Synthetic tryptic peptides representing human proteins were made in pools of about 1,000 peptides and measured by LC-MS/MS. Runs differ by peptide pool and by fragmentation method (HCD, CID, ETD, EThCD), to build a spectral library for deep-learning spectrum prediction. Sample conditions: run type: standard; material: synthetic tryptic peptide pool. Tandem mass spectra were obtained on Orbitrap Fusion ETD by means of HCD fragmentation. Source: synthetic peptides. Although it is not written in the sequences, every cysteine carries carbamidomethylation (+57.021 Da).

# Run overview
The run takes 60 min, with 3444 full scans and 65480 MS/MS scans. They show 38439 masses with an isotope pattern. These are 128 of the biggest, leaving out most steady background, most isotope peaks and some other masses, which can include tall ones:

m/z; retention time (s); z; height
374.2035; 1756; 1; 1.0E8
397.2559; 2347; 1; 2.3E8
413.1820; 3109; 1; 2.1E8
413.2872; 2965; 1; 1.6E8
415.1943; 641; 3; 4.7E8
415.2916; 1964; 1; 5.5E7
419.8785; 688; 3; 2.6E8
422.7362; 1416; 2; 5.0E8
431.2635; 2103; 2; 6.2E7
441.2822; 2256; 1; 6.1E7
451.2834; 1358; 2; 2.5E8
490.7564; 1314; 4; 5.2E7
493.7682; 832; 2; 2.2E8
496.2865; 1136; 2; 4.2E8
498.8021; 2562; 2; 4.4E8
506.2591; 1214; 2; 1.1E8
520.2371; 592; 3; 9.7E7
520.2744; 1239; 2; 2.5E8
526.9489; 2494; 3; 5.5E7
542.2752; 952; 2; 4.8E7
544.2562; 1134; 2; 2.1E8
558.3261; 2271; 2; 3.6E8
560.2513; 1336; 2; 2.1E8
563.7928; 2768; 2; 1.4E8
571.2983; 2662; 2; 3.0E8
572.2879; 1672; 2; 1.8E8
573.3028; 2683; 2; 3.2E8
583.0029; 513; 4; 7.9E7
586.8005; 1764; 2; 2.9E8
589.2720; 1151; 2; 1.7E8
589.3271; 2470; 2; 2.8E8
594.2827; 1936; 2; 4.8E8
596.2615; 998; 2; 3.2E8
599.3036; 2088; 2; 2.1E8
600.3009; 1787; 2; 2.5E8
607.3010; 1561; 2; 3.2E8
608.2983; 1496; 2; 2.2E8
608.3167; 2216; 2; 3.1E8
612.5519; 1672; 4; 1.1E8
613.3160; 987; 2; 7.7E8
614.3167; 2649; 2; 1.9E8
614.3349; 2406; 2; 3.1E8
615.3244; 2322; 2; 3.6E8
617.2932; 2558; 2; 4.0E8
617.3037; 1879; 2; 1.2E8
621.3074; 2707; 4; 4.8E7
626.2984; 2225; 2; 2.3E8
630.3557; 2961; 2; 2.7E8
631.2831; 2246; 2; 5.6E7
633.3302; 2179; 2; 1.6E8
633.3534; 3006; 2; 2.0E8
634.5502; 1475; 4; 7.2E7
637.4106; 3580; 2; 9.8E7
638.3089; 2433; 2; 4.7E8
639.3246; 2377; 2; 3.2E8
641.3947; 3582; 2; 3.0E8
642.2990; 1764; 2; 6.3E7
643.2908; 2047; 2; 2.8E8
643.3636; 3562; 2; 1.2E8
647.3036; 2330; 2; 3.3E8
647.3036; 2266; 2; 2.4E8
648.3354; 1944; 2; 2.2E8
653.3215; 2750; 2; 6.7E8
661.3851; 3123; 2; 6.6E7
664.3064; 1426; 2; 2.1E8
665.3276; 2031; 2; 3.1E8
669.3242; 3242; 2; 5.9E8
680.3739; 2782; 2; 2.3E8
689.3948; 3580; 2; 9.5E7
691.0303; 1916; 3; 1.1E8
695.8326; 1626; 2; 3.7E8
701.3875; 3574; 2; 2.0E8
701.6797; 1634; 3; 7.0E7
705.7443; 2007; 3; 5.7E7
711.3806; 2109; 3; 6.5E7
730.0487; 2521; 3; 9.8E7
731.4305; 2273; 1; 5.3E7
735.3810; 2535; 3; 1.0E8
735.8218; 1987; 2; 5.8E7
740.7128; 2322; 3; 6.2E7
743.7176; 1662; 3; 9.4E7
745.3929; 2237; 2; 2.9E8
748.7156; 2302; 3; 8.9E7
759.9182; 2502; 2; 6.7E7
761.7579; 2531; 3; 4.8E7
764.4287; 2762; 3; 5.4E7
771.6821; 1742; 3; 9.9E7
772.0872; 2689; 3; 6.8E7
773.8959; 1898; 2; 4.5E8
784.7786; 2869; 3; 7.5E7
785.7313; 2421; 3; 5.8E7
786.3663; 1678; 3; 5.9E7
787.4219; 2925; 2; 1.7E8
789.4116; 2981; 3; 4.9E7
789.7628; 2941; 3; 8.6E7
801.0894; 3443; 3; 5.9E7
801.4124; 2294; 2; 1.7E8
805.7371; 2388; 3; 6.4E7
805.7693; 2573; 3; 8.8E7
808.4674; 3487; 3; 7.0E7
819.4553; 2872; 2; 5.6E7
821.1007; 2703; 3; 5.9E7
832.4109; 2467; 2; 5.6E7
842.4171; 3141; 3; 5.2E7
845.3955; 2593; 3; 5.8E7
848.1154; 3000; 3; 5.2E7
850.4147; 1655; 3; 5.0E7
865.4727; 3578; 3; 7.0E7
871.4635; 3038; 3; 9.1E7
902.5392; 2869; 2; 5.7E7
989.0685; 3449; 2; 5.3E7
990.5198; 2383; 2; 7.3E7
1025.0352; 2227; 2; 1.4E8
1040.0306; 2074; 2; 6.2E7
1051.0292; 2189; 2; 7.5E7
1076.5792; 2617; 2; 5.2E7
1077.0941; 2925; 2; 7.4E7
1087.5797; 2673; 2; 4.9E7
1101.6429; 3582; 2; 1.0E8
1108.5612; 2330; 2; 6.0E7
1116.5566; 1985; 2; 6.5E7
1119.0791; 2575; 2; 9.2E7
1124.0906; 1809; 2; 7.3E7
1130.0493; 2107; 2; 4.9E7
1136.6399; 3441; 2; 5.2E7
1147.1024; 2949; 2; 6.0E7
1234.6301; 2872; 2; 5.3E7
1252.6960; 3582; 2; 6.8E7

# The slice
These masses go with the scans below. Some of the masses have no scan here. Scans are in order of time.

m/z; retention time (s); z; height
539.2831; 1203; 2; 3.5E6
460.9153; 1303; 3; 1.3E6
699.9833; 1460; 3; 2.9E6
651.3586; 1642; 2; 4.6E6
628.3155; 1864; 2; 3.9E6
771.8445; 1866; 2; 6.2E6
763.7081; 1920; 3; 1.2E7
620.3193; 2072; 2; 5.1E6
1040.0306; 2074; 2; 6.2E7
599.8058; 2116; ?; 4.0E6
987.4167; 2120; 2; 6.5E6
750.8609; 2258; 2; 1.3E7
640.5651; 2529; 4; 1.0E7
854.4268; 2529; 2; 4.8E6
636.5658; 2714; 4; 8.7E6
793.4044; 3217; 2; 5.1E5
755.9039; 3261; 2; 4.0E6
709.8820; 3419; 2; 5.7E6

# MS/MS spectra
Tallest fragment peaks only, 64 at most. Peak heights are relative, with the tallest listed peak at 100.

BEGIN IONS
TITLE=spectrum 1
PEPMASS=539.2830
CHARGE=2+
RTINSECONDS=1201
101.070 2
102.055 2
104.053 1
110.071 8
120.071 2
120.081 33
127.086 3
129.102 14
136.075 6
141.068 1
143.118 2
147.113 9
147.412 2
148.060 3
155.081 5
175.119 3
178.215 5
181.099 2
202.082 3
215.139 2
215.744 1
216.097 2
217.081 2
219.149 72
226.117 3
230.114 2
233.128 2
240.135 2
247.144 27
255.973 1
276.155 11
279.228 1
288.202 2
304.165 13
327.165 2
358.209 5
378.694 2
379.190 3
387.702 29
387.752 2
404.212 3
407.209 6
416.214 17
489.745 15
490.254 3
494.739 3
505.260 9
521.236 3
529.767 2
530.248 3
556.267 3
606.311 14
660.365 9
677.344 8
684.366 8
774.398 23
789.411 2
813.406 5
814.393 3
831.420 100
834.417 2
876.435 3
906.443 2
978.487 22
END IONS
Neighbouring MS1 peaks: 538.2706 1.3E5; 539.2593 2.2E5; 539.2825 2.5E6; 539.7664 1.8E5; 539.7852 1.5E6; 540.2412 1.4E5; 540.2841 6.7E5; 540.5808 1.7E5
Fragment matches: y1 at 148.060 | y2 at 276.155 | y3 at 404.212 | y4 at 505.260 | y5 at 606.311 | y6 at 677.344 | y7 at 774.398 | y7++ at 387.702 | y8 at 831.420 | y8++ at 416.214 | y9 at 978.487 | y9++ at 489.745 | b2 at 247.144 | b3 at 304.165 | y7-H2O++ at 378.694 | y7-NH3++ at 379.190 | y8-H2O at 813.406 | y8-NH3 at 814.393 | y8-H2O++ at 407.209 | a2 at 219.149 | int. GP-CO at 127.086 | int. GP at 155.081 | int. GPA at 226.117 | int. TQ at 230.114 | int. GPAT at 327.165 | int. TQK at 358.209 | immonium Q at 101.070 | immonium E at 102.055 | immonium F at 120.081 | y9++ isotope at 490.254
First choice: VFGPATTQKE, 99%

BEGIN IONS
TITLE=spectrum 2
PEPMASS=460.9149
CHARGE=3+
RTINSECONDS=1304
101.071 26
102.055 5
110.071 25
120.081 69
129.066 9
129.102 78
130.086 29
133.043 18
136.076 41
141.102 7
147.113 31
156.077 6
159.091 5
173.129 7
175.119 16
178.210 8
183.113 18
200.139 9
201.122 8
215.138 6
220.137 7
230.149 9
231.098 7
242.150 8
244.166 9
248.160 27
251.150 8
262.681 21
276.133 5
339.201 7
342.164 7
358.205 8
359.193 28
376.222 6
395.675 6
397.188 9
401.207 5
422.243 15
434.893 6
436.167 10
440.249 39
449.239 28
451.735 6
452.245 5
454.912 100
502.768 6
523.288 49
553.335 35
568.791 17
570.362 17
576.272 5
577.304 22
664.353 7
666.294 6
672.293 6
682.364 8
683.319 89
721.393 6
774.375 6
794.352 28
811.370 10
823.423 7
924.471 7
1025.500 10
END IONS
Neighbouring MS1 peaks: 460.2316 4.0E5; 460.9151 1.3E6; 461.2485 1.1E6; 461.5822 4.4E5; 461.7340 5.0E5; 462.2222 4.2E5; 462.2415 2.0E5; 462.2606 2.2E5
Fragment matches: y1 at 147.113 | y2 at 248.160 | y3 at 376.222 | y4 at 523.288 | y5 at 683.319 | y5++ at 342.164 | y6 at 811.370 | y7 at 924.471 | y8 at 1025.500 | y9++ at 577.304 | b5 at 570.362 | y1-H2O at 129.102 | y1-NH3 at 130.086 | y2-H2O at 230.149 | y3-H2O at 358.205 | y3-NH3 at 359.193 | y5-NH3 at 666.294 | y6-NH3 at 794.352 | y6-H2O++ at 397.188 | y9-NH3++ at 568.791 | b3-NH3 at 339.201 | b4-NH3 at 440.249 | b4-H2O++ at 220.137 | b5-NH3 at 553.335 | a1 at 101.071 | a2 at 200.139 | parent-H2O+++ at 454.912 | int. TL at 215.138 | int. LQ at 242.150 | int. FQ at 276.133 | int. QCF at 436.167 | immonium F at 120.081 | immonium C(cam) at 133.043
First choice: QVKTLQCFQTK, 99%

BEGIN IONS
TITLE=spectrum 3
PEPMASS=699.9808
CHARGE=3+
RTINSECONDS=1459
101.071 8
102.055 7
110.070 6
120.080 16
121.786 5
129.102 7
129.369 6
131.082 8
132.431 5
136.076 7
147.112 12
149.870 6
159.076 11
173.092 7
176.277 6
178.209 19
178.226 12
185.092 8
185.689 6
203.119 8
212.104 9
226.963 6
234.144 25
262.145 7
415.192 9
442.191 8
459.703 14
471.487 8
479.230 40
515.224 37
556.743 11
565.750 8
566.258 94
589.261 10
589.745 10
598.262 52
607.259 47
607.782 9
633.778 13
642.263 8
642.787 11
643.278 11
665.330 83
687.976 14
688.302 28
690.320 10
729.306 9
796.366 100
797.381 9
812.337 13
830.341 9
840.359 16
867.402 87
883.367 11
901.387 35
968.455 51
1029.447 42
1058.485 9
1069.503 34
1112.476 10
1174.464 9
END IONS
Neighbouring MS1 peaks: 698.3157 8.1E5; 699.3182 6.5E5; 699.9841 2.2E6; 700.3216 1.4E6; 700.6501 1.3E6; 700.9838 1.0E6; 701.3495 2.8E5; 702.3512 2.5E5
Fragment matches: y1 at 147.112 | y2 at 234.144 | y5 at 479.230 | y6 at 566.258 | y7 at 665.330 | y8 at 796.366 | y9 at 867.402 | y10 at 968.455 | y11 at 1069.503 | b2 at 159.076 | b7 at 642.263 | b8 at 729.306 | b9 at 830.341 | b10 at 901.387 | b11 at 1029.447 | b11++ at 515.224 | b12++ at 565.750 | y1-H2O at 129.102 | b3-H2O at 212.104 | b9-H2O at 812.337 | b10-H2O at 883.367 | b10-H2O++ at 442.191 | b12-H2O at 1112.476 | b12-H2O++ at 556.743 | b13-H2O++ at 607.259 | b14-H2O++ at 642.787 | b14-NH3++ at 643.278 | a2 at 131.082 | int. TA at 173.092 | immonium Q at 101.071 | immonium H at 110.070 | y8 isotope at 797.381
First choice: ASASGHMSTAQTTAMVSGGMSK, 99%

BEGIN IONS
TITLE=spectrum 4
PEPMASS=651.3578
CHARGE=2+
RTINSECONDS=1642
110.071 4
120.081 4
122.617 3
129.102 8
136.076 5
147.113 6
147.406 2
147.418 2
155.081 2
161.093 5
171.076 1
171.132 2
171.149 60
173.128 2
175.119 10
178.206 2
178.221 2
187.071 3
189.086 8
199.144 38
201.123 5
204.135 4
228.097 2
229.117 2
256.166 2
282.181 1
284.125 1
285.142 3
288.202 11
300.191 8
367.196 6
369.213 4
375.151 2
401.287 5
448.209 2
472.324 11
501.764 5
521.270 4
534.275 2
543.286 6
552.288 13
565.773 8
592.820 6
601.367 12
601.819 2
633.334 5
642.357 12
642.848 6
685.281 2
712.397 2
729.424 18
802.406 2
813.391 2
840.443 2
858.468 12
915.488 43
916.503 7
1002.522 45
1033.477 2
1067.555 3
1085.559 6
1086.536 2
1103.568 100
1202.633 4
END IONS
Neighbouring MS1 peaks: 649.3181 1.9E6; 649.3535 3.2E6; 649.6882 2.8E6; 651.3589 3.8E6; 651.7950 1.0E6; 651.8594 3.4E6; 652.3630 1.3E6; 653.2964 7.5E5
Fragment matches: y1 at 175.119 | y2 at 288.202 | y3 at 401.287 | y4 at 472.324 | y5 at 601.367 | y6 at 729.424 | y7 at 858.468 | y8 at 915.488 | y9 at 1002.522 | y9++ at 501.764 | y10 at 1103.568 | y10++ at 552.288 | y11 at 1202.633 | y11++ at 601.819 | b2 at 199.144 | b3 at 300.191 | y6-NH3 at 712.397 | y10-H2O at 1085.559 | y10-NH3 at 1086.536 | y10-H2O++ at 543.286 | y11-H2O++ at 592.820 | b3-H2O at 282.181 | b4-H2O at 369.213 | a2 at 171.149 | parent-H2O++ at 642.357 | parent-NH3++ at 642.848 | int. TS-CO at 161.093 | int. TS-H2O at 171.076 | int. VT-CO at 173.128 | int. GE at 187.071 | int. TS at 189.086 | int. VT at 201.123 | int. TSGE at 375.151 | y8 isotope at 916.503
First choice: VVTSGEQEAILR, 99%

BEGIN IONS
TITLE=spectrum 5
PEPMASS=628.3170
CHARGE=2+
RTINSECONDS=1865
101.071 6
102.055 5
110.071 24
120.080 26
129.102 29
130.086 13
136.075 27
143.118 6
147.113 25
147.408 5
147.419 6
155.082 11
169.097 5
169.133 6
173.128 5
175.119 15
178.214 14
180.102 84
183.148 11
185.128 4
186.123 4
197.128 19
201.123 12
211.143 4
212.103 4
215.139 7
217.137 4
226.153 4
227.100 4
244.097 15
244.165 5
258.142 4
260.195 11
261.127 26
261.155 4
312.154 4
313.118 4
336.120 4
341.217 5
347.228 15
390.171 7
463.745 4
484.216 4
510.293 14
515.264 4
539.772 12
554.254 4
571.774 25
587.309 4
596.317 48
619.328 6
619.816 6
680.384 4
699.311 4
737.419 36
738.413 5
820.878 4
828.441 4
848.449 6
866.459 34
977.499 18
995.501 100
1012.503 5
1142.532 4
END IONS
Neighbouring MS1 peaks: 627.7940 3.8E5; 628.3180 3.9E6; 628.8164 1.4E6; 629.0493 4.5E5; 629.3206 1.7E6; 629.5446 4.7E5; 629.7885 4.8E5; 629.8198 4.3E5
Fragment matches: y1 at 147.113 | y2 at 260.195 | y3 at 347.228 | y4 at 510.293 | y6 at 680.384 | y7 at 737.419 | y8 at 866.459 | y9 at 995.501 | y10 at 1142.532 | y10++ at 571.774 | b2 at 261.127 | b3 at 390.171 | y1-H2O at 129.102 | y1-NH3 at 130.086 | y8-H2O at 848.449 | y9-H2O at 977.499 | y10-CH4SO++ at 539.772 | b2-CH4SO at 197.128 | parent-CH4SO++ at 596.317 | int. SL-CO at 173.128 | int. SL at 201.123 | int. EGG at 244.097 | immonium E at 102.055 | immonium Y at 136.075 | y7 isotope at 738.413
First choice: LM(ox)EEGGIYSLK, 99%

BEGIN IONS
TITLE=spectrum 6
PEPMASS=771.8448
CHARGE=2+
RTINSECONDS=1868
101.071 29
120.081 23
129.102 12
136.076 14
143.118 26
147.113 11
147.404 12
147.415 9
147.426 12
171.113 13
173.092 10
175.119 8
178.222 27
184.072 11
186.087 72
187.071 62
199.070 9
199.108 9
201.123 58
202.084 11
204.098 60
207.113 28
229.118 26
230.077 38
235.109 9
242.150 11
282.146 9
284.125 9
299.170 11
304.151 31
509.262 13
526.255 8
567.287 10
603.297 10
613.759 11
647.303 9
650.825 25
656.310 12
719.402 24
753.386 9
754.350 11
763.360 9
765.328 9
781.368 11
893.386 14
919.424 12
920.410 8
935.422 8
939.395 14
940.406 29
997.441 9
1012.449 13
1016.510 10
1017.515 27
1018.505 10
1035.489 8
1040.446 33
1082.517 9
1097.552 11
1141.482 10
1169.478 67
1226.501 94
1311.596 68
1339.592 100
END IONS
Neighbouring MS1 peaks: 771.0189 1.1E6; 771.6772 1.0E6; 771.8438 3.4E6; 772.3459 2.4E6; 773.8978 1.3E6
Fragment matches: y2 at 204.098 | y9 at 1097.552 | b2 at 230.077 | b6 at 765.328 | b7 at 893.386 | b8 at 1040.446 | b9 at 1169.478 | b10 at 1226.501 | b10++ at 613.759 | b11 at 1339.592 | y2-H2O at 186.087 | y2-NH3 at 187.071 | y3-H2O at 299.170 | a2 at 202.084 | a8 at 1012.449 | a9 at 1141.482 | a11 at 1311.596 | immonium Q at 101.071 | immonium F at 120.081 | immonium Y at 136.076
First choice: NDSEYRQFEGLQG, 99%

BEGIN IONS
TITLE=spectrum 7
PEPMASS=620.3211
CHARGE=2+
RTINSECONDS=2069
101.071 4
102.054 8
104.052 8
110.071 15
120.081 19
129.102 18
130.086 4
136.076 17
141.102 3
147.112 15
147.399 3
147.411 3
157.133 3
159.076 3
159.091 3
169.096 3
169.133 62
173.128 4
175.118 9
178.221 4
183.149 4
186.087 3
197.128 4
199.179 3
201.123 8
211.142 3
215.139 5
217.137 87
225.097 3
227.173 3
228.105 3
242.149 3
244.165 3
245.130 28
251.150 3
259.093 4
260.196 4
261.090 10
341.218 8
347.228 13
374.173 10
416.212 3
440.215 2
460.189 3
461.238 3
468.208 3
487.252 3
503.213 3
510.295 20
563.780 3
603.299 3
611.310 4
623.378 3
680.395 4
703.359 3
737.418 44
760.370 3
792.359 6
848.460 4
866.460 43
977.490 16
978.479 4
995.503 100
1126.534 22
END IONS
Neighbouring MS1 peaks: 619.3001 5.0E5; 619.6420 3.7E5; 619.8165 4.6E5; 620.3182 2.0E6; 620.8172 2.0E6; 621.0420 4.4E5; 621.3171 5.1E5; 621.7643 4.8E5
Against scan 5, this peptide measures about 15.99 Da lighter. Shared peaks include that scan's y1, y2, y3, y4, y6, y7, y8 and y9. Shifted by that mass, divided by the ion's charge: that scan's b2 to 245.130, b3 to 374.173, y10 to 1126.534, y10++ to 563.780.
Fragment matches: y1 at 147.112 | y2 at 260.196 | y3 at 347.228 | y4 at 510.295 | y5 at 623.378 | y6 at 680.395 | y7 at 737.418 | y8 at 866.460 | y9 at 995.503 | y10 at 1126.534 | y10++ at 563.780 | b2 at 245.130 | b3 at 374.173 | b4 at 503.213 | y1-H2O at 129.102 | y1-NH3 at 130.086 | y9-H2O at 977.490 | y9-NH3 at 978.479 | a2 at 217.137 | parent-H2O++ at 611.310 | int. SL-CO at 173.128 | int. SL at 201.123 | int. EE at 259.093 | int. ME at 261.090 | immonium E at 102.054 | immonium M at 104.052 | immonium Y at 136.076
First choice: LMEEGGIYSLK, 99%

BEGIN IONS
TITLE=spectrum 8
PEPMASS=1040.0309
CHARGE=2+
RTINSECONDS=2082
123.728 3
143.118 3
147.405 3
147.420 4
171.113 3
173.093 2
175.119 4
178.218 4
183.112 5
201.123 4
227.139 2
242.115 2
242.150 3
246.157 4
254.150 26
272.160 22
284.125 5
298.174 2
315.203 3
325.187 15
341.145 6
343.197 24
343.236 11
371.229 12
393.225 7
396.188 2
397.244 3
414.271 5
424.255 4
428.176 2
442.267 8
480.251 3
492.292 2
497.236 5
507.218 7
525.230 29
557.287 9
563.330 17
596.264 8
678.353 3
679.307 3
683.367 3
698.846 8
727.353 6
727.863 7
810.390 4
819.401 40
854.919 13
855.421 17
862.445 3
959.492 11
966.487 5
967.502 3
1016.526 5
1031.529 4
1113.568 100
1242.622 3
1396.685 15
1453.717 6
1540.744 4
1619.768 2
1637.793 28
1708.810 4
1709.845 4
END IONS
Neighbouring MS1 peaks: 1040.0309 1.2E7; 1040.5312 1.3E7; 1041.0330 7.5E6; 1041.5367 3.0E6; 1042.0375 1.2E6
Fragment matches: y1 at 175.119 | y2 at 246.157 | y3 at 393.225 | y4 at 492.292 | y5 at 563.330 | y6 at 678.353 | y8 at 862.445 | y9 at 959.492 | y10 at 1016.526 | y11 at 1113.568 | y11++ at 557.287 | y12 at 1242.622 | y14 at 1396.685 | y14++ at 698.846 | y15 at 1453.717 | y15++ at 727.353 | y16 at 1540.744 | y17 at 1637.793 | y17++ at 819.401 | y18 at 1708.810 | y18++ at 854.919 | b2 at 201.123 | b3 at 272.160 | b4 at 371.229 | b5 at 442.267 | b8 at 683.367 | b11 at 966.487 | y17-H2O at 1619.768 | y17-H2O++ at 810.390 | b2-H2O at 183.112 | b3-H2O at 254.150 | b5-H2O at 424.255 | a4 at 343.236 | a5 at 414.271 | parent-NH3++ at 1031.529 | int. AV-CO at 143.118 | int. AV at 171.113 | int. TA at 173.093 | int. PSG at 242.115 | int. AVA at 242.150 | int. PGE at 284.125 | int. GPGE at 341.145 | int. TAVA at 343.197 | int. PSGPG at 396.188 | int. PSGPGE at 525.230 | y15++ isotope at 727.863 | y18++ isotope at 855.421 | b11 isotope at 967.502
First choice: VTAVAPSGPGEPGPPSDAVFAR, 99%

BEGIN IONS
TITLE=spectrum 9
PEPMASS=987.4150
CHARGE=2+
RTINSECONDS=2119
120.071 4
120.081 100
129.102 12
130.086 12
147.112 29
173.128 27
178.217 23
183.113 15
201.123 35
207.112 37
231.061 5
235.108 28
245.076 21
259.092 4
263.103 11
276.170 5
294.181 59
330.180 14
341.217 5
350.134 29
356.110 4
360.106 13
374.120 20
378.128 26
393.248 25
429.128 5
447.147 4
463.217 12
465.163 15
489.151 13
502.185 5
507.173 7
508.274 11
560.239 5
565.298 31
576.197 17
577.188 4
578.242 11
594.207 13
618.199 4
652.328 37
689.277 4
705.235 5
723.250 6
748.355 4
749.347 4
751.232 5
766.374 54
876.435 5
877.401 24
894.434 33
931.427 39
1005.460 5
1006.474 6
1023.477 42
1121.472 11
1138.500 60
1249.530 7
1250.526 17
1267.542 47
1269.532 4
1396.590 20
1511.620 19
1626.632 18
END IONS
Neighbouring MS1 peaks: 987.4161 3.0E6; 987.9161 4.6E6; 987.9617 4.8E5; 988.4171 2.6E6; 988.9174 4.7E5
Fragment matches: y1 at 147.112 | y2 at 294.181 | y3 at 393.248 | y4 at 508.274 | y5 at 565.298 | y6 at 652.328 | y7 at 766.374 | y8 at 894.434 | y9 at 1023.477 | y10 at 1138.500 | y11 at 1267.542 | y12 at 1396.590 | y13 at 1511.620 | y14 at 1626.632 | b2 at 201.123 | b4 at 463.217 | b5 at 578.242 | y1-H2O at 129.102 | y1-NH3 at 130.086 | y2-H2O at 276.170 | y7-H2O at 748.355 | y7-NH3 at 749.347 | y8-NH3 at 877.401 | y9-H2O at 1005.460 | y10-NH3 at 1121.472 | y11-H2O at 1249.530 | y11-NH3 at 1250.526 | b2-H2O at 183.113 | b3-H2O at 330.180 | b5-H2O at 560.239 | b6-H2O at 689.277 | a2 at 173.128 | int. SF-CO at 207.112 | int. DD at 231.061 | int. SF at 235.108 | int. DE at 245.076 | int. EE at 259.092 | int. FD at 263.103 | int. SFD at 350.134 | int. DEE-H2O at 356.110 | int. DDE at 360.106 | int. DEE at 374.120 | int. FDD at 378.128 | int. SFDD at 465.163 | int. DDEE at 489.151 | int. EDEQ at 502.185 | int. FDDE at 507.173 | immonium F at 120.081 | y9-H2O isotope at 1006.474
First choice: ISFDDEEDEQNSGDVFK, 99%

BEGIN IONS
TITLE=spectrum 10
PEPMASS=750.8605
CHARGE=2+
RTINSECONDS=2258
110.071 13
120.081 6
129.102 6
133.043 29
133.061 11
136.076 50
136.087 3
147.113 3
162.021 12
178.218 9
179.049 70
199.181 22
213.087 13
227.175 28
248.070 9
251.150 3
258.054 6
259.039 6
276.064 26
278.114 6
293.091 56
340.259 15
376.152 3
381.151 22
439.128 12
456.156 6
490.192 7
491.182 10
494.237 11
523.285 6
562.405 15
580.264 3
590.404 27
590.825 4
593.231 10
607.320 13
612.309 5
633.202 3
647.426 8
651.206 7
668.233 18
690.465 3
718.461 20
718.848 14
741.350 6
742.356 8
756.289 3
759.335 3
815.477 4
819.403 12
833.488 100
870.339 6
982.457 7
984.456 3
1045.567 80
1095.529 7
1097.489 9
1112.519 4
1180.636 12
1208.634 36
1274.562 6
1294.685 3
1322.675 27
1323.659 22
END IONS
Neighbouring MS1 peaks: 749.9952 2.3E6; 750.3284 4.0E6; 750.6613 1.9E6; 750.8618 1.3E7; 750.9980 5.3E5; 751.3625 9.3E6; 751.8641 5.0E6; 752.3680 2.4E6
Fragment matches: y1 at 179.049 | y2 at 293.091 | y3 at 456.156 | y5 at 668.233 | b2 at 227.175 | b3 at 340.259 | b5 at 590.404 | b6 at 647.426 | b7 at 718.461 | b8 at 833.488 | b10 at 1045.567 | b10++ at 523.285 | b11 at 1208.634 | b12 at 1322.675 | y2-NH3 at 276.064 | y3-NH3 at 439.128 | y5-NH3 at 651.206 | b8-H2O at 815.477 | a2 at 199.181 | a5 at 562.405 | a7 at 690.465 | a11 at 1180.636 | a12 at 1294.685 | int. DP at 213.087 | int. LH at 251.150 | int. YN at 278.114 | int. PDY at 376.152 | int. HGAD at 381.151 | int. PDYN at 490.192 | int. DPDY at 491.182 | immonium H at 110.071 | immonium C(cam) at 133.043 | immonium Y at 136.076 | b12 isotope at 1323.659
First choice: LLLLHGADPDYNC, 99%

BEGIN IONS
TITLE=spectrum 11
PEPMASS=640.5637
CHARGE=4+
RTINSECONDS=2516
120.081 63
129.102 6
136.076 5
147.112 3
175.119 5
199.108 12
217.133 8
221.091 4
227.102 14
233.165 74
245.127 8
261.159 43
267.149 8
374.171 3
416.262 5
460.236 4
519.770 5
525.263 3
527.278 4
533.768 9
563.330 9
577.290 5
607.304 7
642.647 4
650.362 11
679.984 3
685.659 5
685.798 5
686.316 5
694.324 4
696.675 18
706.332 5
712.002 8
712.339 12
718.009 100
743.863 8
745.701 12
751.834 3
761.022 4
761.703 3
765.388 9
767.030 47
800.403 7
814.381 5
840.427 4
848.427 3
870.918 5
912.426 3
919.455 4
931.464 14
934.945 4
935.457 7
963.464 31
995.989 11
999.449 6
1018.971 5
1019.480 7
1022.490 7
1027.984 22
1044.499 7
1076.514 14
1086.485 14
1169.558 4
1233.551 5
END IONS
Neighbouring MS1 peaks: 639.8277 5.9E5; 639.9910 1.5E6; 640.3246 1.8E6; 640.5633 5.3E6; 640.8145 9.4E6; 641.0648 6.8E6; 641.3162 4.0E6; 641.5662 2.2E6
Fragment matches: y1 at 175.119 | y3 at 416.262 | y4 at 563.330 | y5 at 650.362 | y6 at 765.388 | y7 at 912.426 | y8 at 999.449 | y9 at 1086.485 | y10 at 1233.551 | y13++ at 814.381 | y14++ at 870.918 | y16++ at 934.945 | y17++ at 963.464 | y17+++ at 642.647 | y18++ at 1027.984 | y18+++ at 685.659 | y19++ at 1076.514 | y19+++ at 718.009 | y20+++ at 767.030 | b2 at 261.159 | y7-CH4SO at 848.427 | y8-CH4SO at 935.457 | y9-CH4SO at 1022.490 | y10-CH4SO at 1169.558 | y17-CH4SO++ at 931.464 | y18-CH4SO++ at 995.989 | y18-H2O++ at 1018.971 | y18-NH3++ at 1019.480 | y19-CH4SO++ at 1044.499 | a2 at 233.165 | int. PE-CO at 199.108 | int. FP-CO at 217.133 | int. PE at 227.102 | int. FP at 245.127 | int. FPE at 374.171 | int. PEGGAL at 525.263 | immonium F at 120.081
First choice: LFFPEGGALKEHFSSM(ox)DSFQLR, 99%

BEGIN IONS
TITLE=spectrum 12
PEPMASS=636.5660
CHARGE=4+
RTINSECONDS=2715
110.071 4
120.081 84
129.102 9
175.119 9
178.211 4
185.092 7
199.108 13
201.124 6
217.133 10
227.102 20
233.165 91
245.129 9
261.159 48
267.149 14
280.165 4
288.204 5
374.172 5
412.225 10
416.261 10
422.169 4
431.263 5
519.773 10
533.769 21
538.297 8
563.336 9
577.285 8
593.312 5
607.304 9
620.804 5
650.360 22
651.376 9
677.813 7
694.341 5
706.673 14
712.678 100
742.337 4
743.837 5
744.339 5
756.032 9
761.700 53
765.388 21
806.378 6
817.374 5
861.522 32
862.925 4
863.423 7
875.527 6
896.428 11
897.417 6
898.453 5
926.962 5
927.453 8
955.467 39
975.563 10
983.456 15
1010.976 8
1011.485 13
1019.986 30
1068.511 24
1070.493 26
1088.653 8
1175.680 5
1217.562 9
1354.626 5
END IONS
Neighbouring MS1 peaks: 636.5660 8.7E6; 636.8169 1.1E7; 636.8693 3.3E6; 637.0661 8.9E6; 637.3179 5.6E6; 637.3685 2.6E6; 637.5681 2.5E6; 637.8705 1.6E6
Compared with scan 11, the neutral mass is about 15.99 Da lighter. Recurring here: that scan's b2, y1, y3, y4, y5 and y6. Moved by the same mass, divided by the ion's charge: that scan's y7 to 896.428, y8 to 983.456, y9 to 1070.493, y10 to 1217.562, y13++ to 806.378.
Fragment matches: y1 at 175.119 | y2 at 288.204 | y3 at 416.261 | y4 at 563.336 | y5 at 650.360 | y6 at 765.388 | y7 at 896.428 | y8 at 983.456 | y9 at 1070.493 | y10 at 1217.562 | y11 at 1354.626 | y11++ at 677.813 | y12++ at 742.337 | y13++ at 806.378 | y14++ at 862.925 | y15++ at 898.453 | y16++ at 926.962 | y17++ at 955.467 | y18++ at 1019.986 | y19++ at 1068.511 | y19+++ at 712.678 | y20+++ at 761.700 | b2 at 261.159 | y18-H2O++ at 1010.976 | a2 at 233.165 | int. PE-CO at 199.108 | int. FP-CO at 217.133 | int. PE at 227.102 | int. FP at 245.129 | int. FPE at 374.172 | immonium H at 110.071 | immonium F at 120.081 | y14++ isotope at 863.423 | y7 isotope at 897.417 | y16++ isotope at 927.453 | y18-H2O++ isotope at 1011.485
First choice: LFFPEGGALKEHFSSMDSFQLR, 99%

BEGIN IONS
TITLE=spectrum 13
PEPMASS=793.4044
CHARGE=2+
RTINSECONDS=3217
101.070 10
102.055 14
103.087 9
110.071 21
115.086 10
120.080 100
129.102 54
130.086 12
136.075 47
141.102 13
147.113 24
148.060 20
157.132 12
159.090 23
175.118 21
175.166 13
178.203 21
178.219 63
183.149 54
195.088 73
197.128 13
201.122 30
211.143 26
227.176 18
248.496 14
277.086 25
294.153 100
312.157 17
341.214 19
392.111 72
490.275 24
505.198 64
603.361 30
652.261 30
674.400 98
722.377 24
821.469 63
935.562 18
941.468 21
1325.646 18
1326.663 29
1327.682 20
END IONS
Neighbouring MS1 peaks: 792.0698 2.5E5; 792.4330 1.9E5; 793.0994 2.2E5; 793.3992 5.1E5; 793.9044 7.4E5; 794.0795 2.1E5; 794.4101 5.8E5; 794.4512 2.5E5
Fragment matches: y1 at 148.060 | y5 at 652.261 | b2 at 195.088 | b3 at 294.153 | b5 at 490.275 | b6 at 603.361 | b7 at 674.400 | b8 at 821.469 | b12 at 1325.646 | int. VP at 197.128 | int. M(ox)E at 277.086 | int. M(ox)ED at 392.111 | int. IM(ox)ED at 505.198 | immonium E at 102.055 | immonium H at 110.071 | immonium F at 120.080 | b12 isotope at 1326.663 | b12 2nd isotope at 1327.682
First choice: GHVPVLAFIM(ox)EDLE, 99%

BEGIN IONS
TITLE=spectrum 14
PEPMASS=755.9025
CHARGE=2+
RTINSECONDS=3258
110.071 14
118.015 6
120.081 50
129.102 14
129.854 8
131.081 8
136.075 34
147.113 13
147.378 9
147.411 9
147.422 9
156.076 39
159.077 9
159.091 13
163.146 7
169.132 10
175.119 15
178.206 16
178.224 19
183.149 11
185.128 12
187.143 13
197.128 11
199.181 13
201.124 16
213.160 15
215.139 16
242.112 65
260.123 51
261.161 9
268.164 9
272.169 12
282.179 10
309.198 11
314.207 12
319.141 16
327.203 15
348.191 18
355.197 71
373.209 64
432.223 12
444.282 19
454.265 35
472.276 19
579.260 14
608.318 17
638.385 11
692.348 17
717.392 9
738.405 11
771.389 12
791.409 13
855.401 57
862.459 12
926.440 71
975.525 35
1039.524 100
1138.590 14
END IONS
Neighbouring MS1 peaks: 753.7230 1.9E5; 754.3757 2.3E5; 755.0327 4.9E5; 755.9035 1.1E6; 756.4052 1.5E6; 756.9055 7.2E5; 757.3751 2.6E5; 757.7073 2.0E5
Fragment matches: y1 at 156.076 | y2 at 319.141 | y3 at 432.223 | y4 at 579.260 | y5 at 692.348 | y6 at 855.401 | y7 at 926.440 | y8 at 1039.524 | y9 at 1138.590 | b2 at 159.077 | b3 at 260.123 | b4 at 373.209 | b5 at 472.276 | y6-CH4SO at 791.409 | y8-CH4SO at 975.525 | b3-H2O at 242.112 | b4-H2O at 355.197 | b5-H2O at 454.265 | b7-H2O at 638.385 | a2 at 131.081 | a5 at 444.282 | int. LA at 185.128 | int. TL-CO at 187.143 | int. TL-H2O at 197.128 | int. LV at 213.160 | int. TL at 215.139 | int. TLV at 314.207 | int. LAY at 348.191 | immonium H at 110.071 | immonium Y at 136.075
First choice: SATLVLAYLM(ox)LYH, 99%

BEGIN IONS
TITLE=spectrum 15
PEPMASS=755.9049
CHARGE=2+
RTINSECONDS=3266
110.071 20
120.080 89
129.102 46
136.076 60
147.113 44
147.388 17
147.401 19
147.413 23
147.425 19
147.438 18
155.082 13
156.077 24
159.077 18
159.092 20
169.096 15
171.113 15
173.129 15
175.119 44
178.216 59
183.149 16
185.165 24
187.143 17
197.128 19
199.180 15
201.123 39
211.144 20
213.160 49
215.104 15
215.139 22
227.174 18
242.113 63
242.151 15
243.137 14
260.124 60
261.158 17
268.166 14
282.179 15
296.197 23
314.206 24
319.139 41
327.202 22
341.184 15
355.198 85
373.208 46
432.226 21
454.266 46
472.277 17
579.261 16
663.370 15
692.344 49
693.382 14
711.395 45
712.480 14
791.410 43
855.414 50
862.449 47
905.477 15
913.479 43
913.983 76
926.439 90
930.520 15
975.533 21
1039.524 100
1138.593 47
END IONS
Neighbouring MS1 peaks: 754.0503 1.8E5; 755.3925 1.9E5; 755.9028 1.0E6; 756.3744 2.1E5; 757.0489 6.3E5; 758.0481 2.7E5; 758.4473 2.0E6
The same precursor as scan 14 and at about the same time. The peaks in common include that scan's y2, y3, y4, y5, y6, y7, y8 and y9.
Fragment matches: y1 at 156.077 | y2 at 319.139 | y3 at 432.226 | y4 at 579.261 | y5 at 692.344 | y6 at 855.414 | y7 at 926.439 | y8 at 1039.524 | y9 at 1138.593 | b2 at 159.077 | b3 at 260.124 | b4 at 373.208 | b5 at 472.277 | y6-CH4SO at 791.410 | y7-CH4SO at 862.449 | y8-CH4SO at 975.533 | b3-H2O at 242.113 | b4-H2O at 355.198 | b5-H2O at 454.266 | int. LV-CO at 185.165 | int. TL-CO at 187.143 | int. TL-H2O at 197.128 | int. LV at 213.160 | int. TL at 215.139 | int. TLV-H2O at 296.197 | int. TLV at 314.206 | immonium H at 110.071 | immonium Y at 136.076
First choice: SATLVLAYLM(ox)LYH, 99%

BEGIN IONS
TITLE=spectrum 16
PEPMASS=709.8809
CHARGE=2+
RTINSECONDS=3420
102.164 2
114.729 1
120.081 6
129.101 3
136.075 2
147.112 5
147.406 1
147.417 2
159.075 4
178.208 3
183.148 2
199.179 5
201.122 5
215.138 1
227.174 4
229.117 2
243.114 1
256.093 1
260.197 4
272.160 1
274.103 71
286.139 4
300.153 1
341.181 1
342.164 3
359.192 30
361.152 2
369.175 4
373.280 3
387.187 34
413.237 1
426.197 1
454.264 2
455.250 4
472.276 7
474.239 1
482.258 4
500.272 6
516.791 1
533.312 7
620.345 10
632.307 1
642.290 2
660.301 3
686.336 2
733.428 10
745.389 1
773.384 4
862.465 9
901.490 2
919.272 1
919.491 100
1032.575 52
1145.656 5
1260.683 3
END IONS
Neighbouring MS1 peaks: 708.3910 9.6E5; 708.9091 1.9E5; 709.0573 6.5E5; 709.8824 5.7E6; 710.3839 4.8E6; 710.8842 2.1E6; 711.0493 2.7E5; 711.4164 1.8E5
Fragment matches: y1 at 147.112 | y2 at 260.197 | y3 at 373.280 | y4 at 533.312 | y5 at 620.345 | y6 at 733.428 | y7 at 862.465 | y8 at 919.491 | y9 at 1032.575 | y9++ at 516.791 | y10 at 1145.656 | y11 at 1260.683 | b2 at 159.075 | b3 at 274.103 | b4 at 387.187 | b5 at 500.272 | b7 at 686.336 | y1-H2O at 129.101 | y8-H2O at 901.490 | b3-H2O at 256.093 | b4-H2O at 369.175 | b5-H2O at 482.258 | a4 at 359.192 | a5 at 472.276 | int. II-CO at 199.179 | int. LS at 201.122 | int. II at 227.174 | int. DI at 229.117 | int. GDI at 286.139 | int. IGE at 300.153 | int. LSC at 361.152 | int. IIGE at 413.237 | int. LSCL at 474.239
First choice: TGDIIGELSCLLK, 99%

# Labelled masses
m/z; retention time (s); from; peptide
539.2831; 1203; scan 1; VFGPATTQKE
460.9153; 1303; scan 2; QVKTLQCFQTK
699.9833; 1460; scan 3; ASASGHMSTAQTTAMVSGGMSK
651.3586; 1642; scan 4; VVTSGEQEAILR
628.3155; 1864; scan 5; LM(ox)EEGGIYSLK
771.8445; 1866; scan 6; NDSEYRQFEGLQG
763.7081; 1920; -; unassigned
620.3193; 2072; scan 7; LMEEGGIYSLK
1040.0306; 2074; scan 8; VTAVAPSGPGEPGPPSDAVFAR
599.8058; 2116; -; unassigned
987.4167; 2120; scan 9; ISFDDEEDEQNSGDVFK
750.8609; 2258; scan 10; LLLLHGADPDYNC
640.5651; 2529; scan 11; LFFPEGGALKEHFSSM(ox)DSFQLR
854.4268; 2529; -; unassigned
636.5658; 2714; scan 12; LFFPEGGALKEHFSSMDSFQLR
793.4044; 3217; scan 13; GHVPVLAFIM(ox)EDLE
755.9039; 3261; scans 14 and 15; SATLVLAYLM(ox)LYH
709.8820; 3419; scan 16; TGDIIGELSCLLK